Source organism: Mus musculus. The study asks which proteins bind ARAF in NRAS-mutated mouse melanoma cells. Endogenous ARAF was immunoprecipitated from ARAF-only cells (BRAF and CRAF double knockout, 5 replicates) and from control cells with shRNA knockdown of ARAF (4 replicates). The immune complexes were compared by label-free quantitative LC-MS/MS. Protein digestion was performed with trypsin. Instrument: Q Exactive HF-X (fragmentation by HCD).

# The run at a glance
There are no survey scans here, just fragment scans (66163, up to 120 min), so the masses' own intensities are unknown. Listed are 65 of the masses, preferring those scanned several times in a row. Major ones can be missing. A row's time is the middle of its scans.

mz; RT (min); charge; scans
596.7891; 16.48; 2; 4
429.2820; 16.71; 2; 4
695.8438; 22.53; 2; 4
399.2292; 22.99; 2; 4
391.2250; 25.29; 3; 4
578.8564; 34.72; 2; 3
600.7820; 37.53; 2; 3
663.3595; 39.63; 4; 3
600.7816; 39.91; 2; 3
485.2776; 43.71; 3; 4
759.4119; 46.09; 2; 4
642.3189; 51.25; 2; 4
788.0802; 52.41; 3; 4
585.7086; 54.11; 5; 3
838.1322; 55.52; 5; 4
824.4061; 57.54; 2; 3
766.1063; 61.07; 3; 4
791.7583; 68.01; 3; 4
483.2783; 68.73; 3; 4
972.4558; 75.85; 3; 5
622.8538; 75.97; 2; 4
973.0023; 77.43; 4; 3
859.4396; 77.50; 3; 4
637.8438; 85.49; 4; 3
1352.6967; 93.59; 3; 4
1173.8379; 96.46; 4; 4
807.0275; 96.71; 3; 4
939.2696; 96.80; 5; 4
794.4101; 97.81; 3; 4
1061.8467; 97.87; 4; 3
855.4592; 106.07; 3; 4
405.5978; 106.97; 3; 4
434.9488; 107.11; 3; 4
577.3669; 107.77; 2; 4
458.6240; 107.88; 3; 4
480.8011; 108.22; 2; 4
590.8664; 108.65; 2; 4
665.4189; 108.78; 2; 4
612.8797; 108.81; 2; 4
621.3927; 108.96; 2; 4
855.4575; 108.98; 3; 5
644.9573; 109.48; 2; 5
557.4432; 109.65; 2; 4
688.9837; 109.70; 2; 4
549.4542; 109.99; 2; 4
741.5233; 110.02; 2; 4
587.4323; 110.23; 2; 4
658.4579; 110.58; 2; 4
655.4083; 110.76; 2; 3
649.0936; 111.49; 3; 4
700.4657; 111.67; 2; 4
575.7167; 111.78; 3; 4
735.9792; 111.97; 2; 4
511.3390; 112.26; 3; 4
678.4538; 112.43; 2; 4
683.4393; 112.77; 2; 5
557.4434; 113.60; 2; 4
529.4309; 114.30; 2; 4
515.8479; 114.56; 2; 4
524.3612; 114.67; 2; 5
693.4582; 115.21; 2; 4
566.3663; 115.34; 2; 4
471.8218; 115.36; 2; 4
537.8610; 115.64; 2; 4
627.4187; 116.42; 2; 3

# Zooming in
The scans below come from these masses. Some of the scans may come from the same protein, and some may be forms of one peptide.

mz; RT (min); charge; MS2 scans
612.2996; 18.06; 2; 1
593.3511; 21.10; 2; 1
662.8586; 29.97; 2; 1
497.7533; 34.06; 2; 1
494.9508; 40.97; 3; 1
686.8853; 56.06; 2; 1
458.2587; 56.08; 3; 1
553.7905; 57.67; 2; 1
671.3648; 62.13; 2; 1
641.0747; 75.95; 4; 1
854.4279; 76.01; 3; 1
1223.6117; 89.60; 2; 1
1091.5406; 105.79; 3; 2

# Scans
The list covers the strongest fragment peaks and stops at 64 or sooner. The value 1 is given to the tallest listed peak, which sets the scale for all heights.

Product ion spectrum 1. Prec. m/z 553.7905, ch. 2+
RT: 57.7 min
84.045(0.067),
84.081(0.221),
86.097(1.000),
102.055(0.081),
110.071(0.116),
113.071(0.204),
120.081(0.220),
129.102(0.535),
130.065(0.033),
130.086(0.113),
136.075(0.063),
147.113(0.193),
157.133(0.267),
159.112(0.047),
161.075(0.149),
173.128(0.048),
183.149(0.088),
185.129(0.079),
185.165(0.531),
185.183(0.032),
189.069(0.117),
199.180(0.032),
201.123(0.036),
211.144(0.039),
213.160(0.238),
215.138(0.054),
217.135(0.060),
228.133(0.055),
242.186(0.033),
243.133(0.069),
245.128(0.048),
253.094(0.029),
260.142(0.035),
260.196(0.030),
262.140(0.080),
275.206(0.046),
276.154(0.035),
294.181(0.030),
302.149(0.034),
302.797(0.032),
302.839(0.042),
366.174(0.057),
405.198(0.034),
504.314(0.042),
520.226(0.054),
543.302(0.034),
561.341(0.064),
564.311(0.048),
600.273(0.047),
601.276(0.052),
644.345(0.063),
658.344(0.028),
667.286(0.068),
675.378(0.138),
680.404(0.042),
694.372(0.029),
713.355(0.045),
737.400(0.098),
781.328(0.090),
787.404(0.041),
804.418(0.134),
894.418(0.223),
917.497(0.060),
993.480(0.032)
Peptide: LVLNFDEEK 99%
From: Nucleolar protein 12 (Nol12, Q8BG17)
Assigned peaks:
imm. E-H2O	84.045
imm. K-NH3	84.081
imm. L/I	86.097
imm. E	102.055
imm. F	120.081
y1-H2O	129.102
y1-NH3	130.086
y1	147.113
a2	185.165
b2	213.160
LN internal	228.133
y2	276.154
y3	405.198
y4	520.226
y5	667.286
y6	781.328
y7	894.418
y8	993.480

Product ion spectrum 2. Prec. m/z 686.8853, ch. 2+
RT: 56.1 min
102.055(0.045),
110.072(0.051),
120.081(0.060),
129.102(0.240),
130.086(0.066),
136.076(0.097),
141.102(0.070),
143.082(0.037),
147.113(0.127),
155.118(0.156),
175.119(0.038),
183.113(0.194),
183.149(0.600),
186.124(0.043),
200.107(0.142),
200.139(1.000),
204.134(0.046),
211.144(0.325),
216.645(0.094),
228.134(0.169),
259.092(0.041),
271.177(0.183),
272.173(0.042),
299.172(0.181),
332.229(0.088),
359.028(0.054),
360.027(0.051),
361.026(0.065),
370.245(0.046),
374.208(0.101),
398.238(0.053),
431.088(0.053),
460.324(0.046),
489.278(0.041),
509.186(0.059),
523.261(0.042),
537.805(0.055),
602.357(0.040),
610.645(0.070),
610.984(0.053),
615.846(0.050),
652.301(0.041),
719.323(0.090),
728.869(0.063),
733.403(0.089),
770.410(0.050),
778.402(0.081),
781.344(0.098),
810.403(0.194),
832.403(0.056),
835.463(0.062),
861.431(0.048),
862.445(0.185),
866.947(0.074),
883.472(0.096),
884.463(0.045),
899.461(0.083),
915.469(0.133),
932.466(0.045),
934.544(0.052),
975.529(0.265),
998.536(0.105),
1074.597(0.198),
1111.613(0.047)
Peptide: AAGVVLEMIREGK 99%
From: RuvB-like 2 (Ruvbl2, Q9WTM5)
Assigned peaks:
imm. E	102.055
y1-H2O	129.102
y1-NH3	130.086
b2	143.082
y1	147.113
y2-H2O	186.124
y2	204.134
a4	271.177
b4	299.172
a5	370.245
b5	398.238
y4	489.278
y9^2	537.805
y5	602.357
y11^2	615.846
y6	733.403
y7	862.445
y8	975.529
y9	1074.597
Probably co-isolated: NLPIYSEEIVEM(ox)YKGKK, 3+, precursor 686.36. Ions: b2 228.134, y3 332.229, y4 460.324, y7 899.461, y8 998.536, y9 1111.613

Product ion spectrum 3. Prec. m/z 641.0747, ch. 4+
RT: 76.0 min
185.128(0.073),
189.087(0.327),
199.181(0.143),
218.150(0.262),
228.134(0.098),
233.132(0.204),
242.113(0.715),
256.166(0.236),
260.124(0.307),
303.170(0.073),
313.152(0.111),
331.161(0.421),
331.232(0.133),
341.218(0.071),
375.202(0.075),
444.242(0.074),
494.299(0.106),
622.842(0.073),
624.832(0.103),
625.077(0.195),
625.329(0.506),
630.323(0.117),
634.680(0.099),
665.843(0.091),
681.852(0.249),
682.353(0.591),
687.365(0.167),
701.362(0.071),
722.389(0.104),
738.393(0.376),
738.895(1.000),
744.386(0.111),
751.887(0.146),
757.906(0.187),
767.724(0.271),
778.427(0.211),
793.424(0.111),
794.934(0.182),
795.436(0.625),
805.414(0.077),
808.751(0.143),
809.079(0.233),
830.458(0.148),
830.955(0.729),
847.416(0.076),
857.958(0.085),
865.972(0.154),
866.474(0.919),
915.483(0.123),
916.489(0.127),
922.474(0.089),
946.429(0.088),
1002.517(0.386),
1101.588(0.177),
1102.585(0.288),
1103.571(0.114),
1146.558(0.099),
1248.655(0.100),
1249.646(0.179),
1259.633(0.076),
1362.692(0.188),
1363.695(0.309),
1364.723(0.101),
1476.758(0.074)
Peptide: M(ox)LAEREEALEEADELERLVTAK 90%
From: Nucleolar protein 12 (Nol12, Q8BG17)
Assigned peaks:
y2	218.150
a2	233.132
y11^2	622.842
p-CH4SO^4	625.077
p-CH4SO^4+i	625.329
b6-CH4SO	682.353
y12^2	687.365
y13^2	751.887
y20^3	767.724
y21^3	805.414
b8	946.429

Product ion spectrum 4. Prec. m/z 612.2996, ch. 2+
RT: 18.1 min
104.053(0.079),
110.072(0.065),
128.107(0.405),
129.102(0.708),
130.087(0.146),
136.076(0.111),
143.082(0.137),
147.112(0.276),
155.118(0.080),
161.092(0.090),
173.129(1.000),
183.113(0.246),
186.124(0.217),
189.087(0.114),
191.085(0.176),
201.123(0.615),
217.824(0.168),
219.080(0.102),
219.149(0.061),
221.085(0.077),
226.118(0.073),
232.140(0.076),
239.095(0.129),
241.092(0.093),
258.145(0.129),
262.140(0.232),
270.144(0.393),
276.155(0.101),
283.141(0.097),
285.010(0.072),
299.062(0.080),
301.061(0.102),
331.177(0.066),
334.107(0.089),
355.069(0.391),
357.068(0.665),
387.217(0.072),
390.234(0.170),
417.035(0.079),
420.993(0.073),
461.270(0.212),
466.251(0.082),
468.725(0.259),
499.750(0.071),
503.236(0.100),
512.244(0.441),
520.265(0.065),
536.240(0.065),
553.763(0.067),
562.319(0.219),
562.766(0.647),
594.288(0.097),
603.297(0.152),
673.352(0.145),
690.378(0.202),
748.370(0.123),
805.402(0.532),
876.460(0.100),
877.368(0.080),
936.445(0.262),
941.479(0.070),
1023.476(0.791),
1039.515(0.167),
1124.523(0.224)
Peptide: VTSMDQTAKDK 99%
From: TEA domain family member 1 (Tead1, F6QIG2)
Assigned peaks:
imm. M	104.053
y1-H2O	129.102
y1-NH3	130.087
y1	147.112
TS-CO internal	161.092
a2	173.129
b2-H2O	183.113
TS internal	189.087
SM-CO internal	191.085
b2	201.123
SM internal	219.080
y2	262.140
b3-H2O	270.144
SMD internal	334.107
y3	390.234
y4	461.270
y8^2	468.725
y9-H2O^2	503.236
y9^2	512.244
y10-H2O^2	553.763
y5	562.319
y10^2	562.766
p-H2O^2	603.297
y6-NH3	673.352
y6	690.378
y7	805.402
y8	936.445
y9	1023.476
y10	1124.523

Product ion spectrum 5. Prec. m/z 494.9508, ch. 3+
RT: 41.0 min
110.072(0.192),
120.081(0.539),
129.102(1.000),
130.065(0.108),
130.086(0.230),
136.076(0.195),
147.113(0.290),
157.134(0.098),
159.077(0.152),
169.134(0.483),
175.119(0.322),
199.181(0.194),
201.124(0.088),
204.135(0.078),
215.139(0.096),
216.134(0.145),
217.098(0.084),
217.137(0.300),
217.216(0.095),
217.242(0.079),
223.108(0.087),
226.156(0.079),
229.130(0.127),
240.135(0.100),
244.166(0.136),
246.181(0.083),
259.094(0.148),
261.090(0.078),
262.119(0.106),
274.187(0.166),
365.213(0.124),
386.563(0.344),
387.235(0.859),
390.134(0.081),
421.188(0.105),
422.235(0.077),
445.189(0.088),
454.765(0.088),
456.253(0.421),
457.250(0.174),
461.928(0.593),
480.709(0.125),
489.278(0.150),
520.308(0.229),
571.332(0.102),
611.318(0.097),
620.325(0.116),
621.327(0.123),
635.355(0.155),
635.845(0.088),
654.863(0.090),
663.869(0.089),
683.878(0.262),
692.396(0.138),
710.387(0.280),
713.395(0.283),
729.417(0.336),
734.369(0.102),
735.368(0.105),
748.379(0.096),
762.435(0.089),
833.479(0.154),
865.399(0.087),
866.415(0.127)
Peptide: VPEIRDVTRIER 85%
From: RuvB-like 2 (Ruvbl2, Q9WTM5)
Assigned peaks:
a2	169.134
y1	175.119
y9^3	386.563
y6^2	387.235
y11^3	461.928
p-NH3^3	489.278
PEIRD internal	611.318
y10-NH3^2	635.355
b11^2	654.863
y11-NH3^2	683.878
y11^2	692.396
b6	710.387

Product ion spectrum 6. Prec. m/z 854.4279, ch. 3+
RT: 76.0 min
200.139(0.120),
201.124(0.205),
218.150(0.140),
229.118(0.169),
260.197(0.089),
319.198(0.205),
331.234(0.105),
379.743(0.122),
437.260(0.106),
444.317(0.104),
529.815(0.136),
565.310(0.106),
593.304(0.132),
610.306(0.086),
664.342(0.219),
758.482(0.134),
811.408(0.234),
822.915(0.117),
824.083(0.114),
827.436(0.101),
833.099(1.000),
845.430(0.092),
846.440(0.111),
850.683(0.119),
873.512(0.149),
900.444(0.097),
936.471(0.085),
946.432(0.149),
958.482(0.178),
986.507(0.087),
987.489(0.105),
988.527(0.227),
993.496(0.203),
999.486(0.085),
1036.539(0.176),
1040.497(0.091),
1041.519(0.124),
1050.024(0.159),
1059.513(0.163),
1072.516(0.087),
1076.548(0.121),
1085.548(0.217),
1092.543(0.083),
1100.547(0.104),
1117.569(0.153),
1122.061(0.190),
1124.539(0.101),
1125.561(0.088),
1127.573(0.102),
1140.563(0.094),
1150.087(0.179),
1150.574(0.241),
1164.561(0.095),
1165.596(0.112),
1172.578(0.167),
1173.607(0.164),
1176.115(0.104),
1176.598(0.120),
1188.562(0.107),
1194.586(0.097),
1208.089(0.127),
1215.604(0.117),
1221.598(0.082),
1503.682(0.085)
Peptide: M(ox)LAEREEALEEADELERLVTAK 90%
From: Nucleolar protein 12 (Nol12, Q8BG17)
Assigned peaks:
y2-H2O	200.139
y2-NH3	201.124
y2	218.150
y3	319.198
y9^2	529.815
p-CH4SO^3	833.099
b8	946.432
b9-H2O	1041.519
b9	1059.513
b18^2	1072.516
b19^2	1122.061
b20^2	1172.578
b10	1188.562
b21^2	1208.089
b13	1503.682
Probably co-isolated: DLLNHAFFQEETGVRVELAEEDDGEKIAIK, 4+, precursor 854.68. Ions: b2 229.118, y2 260.197, y3 331.234, y4 444.317, b5 593.304, b6 664.342, y7 758.482, b7 811.408, y8 873.512, b8 958.482, y9 988.527, y10 1117.569

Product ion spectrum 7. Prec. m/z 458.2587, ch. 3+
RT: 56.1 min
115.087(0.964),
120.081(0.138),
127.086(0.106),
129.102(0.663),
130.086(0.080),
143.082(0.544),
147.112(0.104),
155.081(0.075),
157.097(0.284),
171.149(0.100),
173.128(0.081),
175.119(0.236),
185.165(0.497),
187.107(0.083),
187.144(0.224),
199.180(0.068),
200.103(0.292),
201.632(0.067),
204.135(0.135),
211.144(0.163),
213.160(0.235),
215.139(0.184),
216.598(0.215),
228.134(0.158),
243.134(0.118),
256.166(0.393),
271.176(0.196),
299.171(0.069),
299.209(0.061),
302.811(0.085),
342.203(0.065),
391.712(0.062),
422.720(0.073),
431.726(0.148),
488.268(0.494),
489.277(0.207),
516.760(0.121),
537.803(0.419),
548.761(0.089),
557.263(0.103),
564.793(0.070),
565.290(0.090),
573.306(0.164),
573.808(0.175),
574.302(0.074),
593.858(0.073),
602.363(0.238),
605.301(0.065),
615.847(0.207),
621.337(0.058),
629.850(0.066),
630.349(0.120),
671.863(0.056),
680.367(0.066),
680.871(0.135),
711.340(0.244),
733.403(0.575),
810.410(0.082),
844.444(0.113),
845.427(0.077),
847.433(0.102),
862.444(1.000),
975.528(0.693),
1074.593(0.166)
Same neutral mass as scan 2, at another charge and at about the same time. Recurring here: scan 2's y4, y5, y6, y7, y8, y9, y9^2 and y11^2.
Peptide: AAGVVLEMIREGK 99%
From: RuvB-like 2 (Ruvbl2, Q9WTM5)
Assigned peaks:
a2	115.087
y1-H2O	129.102
y1-NH3	130.086
b2	143.082
y1	147.112
GV internal	157.097
VL-CO internal	185.165
y2-NH3	187.107
b3	200.103
y2	204.135
VL internal	213.160
LE-CO internal	215.139
AGV internal	228.134
LE internal	243.134
GVV internal	256.166
a4	271.176
b4	299.171
VLE internal	342.203
y7-H2O^2	422.720
y7^2	431.726
y8^2	488.268
y4	489.277
y9^2	537.803
y5	602.363
y11^2	615.847
y6	733.403
y7	862.444
y8	975.528
y9	1074.593

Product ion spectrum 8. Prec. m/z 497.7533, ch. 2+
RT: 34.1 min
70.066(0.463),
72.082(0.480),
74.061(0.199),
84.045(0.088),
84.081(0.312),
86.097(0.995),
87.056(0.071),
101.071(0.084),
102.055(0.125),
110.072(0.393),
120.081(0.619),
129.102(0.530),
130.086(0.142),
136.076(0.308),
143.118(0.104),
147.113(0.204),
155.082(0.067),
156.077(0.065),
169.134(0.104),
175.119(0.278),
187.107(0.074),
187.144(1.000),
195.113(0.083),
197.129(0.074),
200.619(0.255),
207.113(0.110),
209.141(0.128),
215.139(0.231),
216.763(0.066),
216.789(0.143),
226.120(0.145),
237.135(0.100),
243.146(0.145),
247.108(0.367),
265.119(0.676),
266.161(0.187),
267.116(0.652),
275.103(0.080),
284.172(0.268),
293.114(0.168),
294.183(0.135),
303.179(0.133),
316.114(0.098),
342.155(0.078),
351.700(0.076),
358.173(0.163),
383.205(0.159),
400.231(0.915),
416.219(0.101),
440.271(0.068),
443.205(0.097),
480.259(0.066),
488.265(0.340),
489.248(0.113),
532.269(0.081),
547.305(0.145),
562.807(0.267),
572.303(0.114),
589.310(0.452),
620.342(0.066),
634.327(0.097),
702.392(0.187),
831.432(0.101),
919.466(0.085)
Peptide: EYLTGFHK 99%
From: Nucleolar protein 12 (Nol12, Q8BG17)
Assigned peaks:
imm. T	74.061
imm. E-H2O	84.045
imm. K-NH3	84.081
imm. L/I	86.097
a1	102.055
imm. H	110.072
imm. F	120.081
y1-H2O	129.102
y1-NH3	130.086
imm. Y	136.076
y1	147.113
a2	265.119
y2-H2O	266.161
b2-H2O	275.103
y2	284.172
b2	293.114
GFH internal	342.155
y6^2	351.700
TGFH internal	443.205
y4	488.265
y5	589.310
y6	702.392

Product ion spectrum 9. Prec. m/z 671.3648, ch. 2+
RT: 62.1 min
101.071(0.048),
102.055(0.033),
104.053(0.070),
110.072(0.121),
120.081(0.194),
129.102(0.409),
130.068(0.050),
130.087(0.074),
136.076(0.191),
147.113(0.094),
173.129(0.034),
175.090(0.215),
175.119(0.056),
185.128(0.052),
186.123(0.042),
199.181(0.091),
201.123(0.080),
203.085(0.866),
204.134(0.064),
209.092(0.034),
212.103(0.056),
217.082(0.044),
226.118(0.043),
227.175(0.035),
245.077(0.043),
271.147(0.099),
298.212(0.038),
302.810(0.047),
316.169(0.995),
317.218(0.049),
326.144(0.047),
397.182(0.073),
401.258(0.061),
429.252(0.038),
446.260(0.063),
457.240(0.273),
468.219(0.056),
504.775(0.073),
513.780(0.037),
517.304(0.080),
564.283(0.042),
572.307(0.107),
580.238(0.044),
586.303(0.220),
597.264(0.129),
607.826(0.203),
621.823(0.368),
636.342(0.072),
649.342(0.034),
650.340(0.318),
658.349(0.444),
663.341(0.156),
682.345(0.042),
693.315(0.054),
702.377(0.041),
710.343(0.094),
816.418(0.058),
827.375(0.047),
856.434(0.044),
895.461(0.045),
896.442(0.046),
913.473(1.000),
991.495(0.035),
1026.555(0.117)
Peptide: MALLPNNAAELGK 99%
From: Collagen and calcium-binding EGF domain-containing protein 1 (Ccbe1, Q3MI99)
Assigned peaks:
imm. E	102.055
imm. M	104.053
y1-H2O	129.102
y1-NH3	130.087
y1	147.113
a2	175.090
AL internal	185.128
y2-H2O	186.123
LL-CO internal	199.181
b2	203.085
y2	204.134
PN internal	212.103
LL internal	227.175
ALL internal	298.212
b3	316.169
y3	317.218
PNN internal	326.144
PNNA internal	397.182
a4	401.258
b4	429.252
y4	446.260
y9^2	457.240
PNNAA internal	468.219
y10-H2O^2	504.775
y10^2	513.780
PNNAAE internal	597.264
y7	702.377
y8	816.418
y9-H2O	895.461
y9-NH3	896.442
y9	913.473
y10	1026.555

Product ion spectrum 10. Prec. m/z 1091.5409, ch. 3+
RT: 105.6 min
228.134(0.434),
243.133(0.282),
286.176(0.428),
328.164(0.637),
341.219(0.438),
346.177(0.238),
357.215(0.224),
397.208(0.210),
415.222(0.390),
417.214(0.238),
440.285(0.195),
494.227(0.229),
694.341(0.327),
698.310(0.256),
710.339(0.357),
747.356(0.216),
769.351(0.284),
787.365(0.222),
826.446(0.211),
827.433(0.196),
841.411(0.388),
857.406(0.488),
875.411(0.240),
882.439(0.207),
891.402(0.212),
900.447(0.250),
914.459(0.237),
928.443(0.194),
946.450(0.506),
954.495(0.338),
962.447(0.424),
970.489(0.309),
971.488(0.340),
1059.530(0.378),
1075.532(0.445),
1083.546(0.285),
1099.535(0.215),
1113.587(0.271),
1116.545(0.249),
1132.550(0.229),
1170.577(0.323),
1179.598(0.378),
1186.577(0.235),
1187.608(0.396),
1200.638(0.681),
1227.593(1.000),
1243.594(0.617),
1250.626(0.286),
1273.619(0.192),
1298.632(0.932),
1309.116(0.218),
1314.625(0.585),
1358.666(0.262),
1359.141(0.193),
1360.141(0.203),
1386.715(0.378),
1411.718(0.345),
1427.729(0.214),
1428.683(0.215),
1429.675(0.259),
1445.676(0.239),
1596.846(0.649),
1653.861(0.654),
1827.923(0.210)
Peptide: TAIAMGM(ox)AQALGPDTPFTAIAGSEIFSLEMSK 50%; else TAIAM(ox)GMAQALGPDTPFTAIAGSEIFSLEMSK 35%
These differ only in where the modification sits.
From: RuvB-like 2 (Ruvbl2, Q9WTM5)
Assigned peaks (top candidate):
b3	286.176
TPF-H2O internal	328.164
TPF internal	346.177
b4	357.215
PFTA internal	417.214
y4	494.227
y6	694.341
y7	841.411
b9	891.402
y17^2	914.459
y8	954.495
b10	962.447
b11	1075.532
y9	1083.546
y21^2	1099.535
b12	1132.550
y10	1170.577
y11	1227.593
y12	1298.632
y13	1411.718
b15	1445.676
y17	1827.923

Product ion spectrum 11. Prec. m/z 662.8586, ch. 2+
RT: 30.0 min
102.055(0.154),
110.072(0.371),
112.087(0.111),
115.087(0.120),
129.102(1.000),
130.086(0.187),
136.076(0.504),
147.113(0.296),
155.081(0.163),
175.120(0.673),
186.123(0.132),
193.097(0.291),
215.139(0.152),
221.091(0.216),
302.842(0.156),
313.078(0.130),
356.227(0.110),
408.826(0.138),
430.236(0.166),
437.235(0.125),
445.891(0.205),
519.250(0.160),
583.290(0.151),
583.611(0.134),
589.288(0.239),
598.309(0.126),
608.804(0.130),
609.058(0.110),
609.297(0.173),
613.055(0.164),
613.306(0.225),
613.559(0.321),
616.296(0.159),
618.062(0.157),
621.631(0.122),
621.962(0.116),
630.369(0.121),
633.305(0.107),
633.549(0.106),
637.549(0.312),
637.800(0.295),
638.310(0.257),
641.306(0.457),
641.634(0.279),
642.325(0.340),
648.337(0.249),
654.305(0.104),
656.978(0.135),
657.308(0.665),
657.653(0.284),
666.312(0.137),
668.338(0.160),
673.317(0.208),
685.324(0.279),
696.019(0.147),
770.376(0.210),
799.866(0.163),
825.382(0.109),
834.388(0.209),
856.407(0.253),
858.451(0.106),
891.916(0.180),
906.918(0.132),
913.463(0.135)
Peptide: unknown

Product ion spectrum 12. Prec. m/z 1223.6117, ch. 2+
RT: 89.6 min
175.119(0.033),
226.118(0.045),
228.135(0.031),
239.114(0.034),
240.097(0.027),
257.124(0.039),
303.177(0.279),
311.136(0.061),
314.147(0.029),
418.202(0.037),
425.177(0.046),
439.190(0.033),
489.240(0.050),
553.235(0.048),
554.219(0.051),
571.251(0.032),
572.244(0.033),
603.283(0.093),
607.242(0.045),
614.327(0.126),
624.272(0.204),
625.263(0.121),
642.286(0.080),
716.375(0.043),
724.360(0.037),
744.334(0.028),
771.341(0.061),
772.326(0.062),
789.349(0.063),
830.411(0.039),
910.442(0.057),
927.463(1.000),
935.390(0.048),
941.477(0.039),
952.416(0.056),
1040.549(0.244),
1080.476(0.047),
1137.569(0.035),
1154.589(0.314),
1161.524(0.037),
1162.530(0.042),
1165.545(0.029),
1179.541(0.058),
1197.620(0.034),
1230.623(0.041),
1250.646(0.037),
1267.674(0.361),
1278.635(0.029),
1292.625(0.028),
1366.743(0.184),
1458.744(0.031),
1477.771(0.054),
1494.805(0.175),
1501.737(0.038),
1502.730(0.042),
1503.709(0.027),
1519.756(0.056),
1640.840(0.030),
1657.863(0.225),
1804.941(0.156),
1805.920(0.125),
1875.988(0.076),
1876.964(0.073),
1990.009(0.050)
Peptide: QAQELARSYGIPFIETS(ph)AKTR 20%; else QAQELARSYGIPFIETSAKT(ph)R 5%; else QAQELARS(ph)YGIPFIETSAKTR 5%
These differ only in where the modification sits.
From: GTPase KRas (Kras, P32883), if the peptide is right
Assigned peaks (top candidate):
y1	175.119
b3-NH3	311.136
b4-H2O	439.190
y5-NH3	625.263
y5	642.286
b16	1804.941
y15	1805.920
y16	1876.964
y17	1990.009

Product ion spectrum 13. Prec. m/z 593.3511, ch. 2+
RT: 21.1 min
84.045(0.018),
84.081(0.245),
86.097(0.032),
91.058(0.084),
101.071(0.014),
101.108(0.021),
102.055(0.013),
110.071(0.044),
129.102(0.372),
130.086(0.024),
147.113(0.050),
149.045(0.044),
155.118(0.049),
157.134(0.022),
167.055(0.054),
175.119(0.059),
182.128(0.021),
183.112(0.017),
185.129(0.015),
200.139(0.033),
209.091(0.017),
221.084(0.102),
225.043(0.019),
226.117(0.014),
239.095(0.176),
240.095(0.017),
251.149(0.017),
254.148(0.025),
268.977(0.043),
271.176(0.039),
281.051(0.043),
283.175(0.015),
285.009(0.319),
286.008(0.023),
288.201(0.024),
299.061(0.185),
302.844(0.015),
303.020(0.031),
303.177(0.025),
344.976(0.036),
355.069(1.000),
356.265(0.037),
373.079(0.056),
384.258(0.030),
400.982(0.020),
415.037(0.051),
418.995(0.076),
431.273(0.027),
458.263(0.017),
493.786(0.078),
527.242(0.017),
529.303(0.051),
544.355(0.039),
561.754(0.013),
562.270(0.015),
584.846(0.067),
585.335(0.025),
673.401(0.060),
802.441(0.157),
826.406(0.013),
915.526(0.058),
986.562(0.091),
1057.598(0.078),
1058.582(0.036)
Peptide: KAAIEEIKQR 99%
From: Nucleolar protein 12 (Nol12, Q8BG17)
Assigned peaks:
imm. E-H2O	84.045
imm. K-NH3	84.081
imm. L/I	86.097
imm. Q	101.071
a1	101.108
imm. E	102.055
y1	175.119
b2-H2O	182.128
b2-NH3	183.112
b2	200.139
b3-NH3	254.148
b3	271.176
y2	303.177
a4	356.265
b4	384.258
y3	431.273
y7^2	458.263
y8^2	493.786
y9^2	529.303
y4	544.355
y5	673.401
y6	802.441
y7	915.526
y8	986.562
y9	1057.598

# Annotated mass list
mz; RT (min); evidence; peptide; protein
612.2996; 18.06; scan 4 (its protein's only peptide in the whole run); VTSMDQTAKDK; Tead1 (rests on one peptide)
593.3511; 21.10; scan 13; KAAIEEIKQR; Nol12
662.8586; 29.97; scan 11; unknown; -
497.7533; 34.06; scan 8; EYLTGFHK; Nol12
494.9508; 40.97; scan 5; VPEIRDVTRIER; Ruvbl2
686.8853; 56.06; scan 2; AAGVVLEMIREGK; Ruvbl2
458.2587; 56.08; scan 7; AAGVVLEMIREGK; Ruvbl2
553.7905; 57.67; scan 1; LVLNFDEEK; Nol12
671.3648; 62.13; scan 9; MALLPNNAAELGK; Ccbe1
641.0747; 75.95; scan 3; M(ox)LAEREEALEEADELERLVTAK; Nol12
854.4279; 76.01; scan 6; M(ox)LAEREEALEEADELERLVTAK; Nol12
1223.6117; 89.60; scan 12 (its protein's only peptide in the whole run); QAQELARSYGIPFIETS(ph)AKTR (only a guess); Kras, if the peptide is right (rests on one peptide)
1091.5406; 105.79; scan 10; TAIAMGM(ox)AQALGPDTPFTAIAGSEIFSLEMSK (site uncertain); Ruvbl2

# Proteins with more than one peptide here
- Scans 1, 3, 6, 8 and 13: 4 peptides of Nucleolar protein 12 (Nol12, Q8BG17). These scans cover residues 19-27, 30-37, 44-53 and 72-93 of its 217 residues.
- Scans 2, 5, 7 and 10: 3 peptides of RuvB-like 2 (Ruvbl2, Q9WTM5). These scans cover residues 10-21, 55-67 and 84-115 of its 463 residues.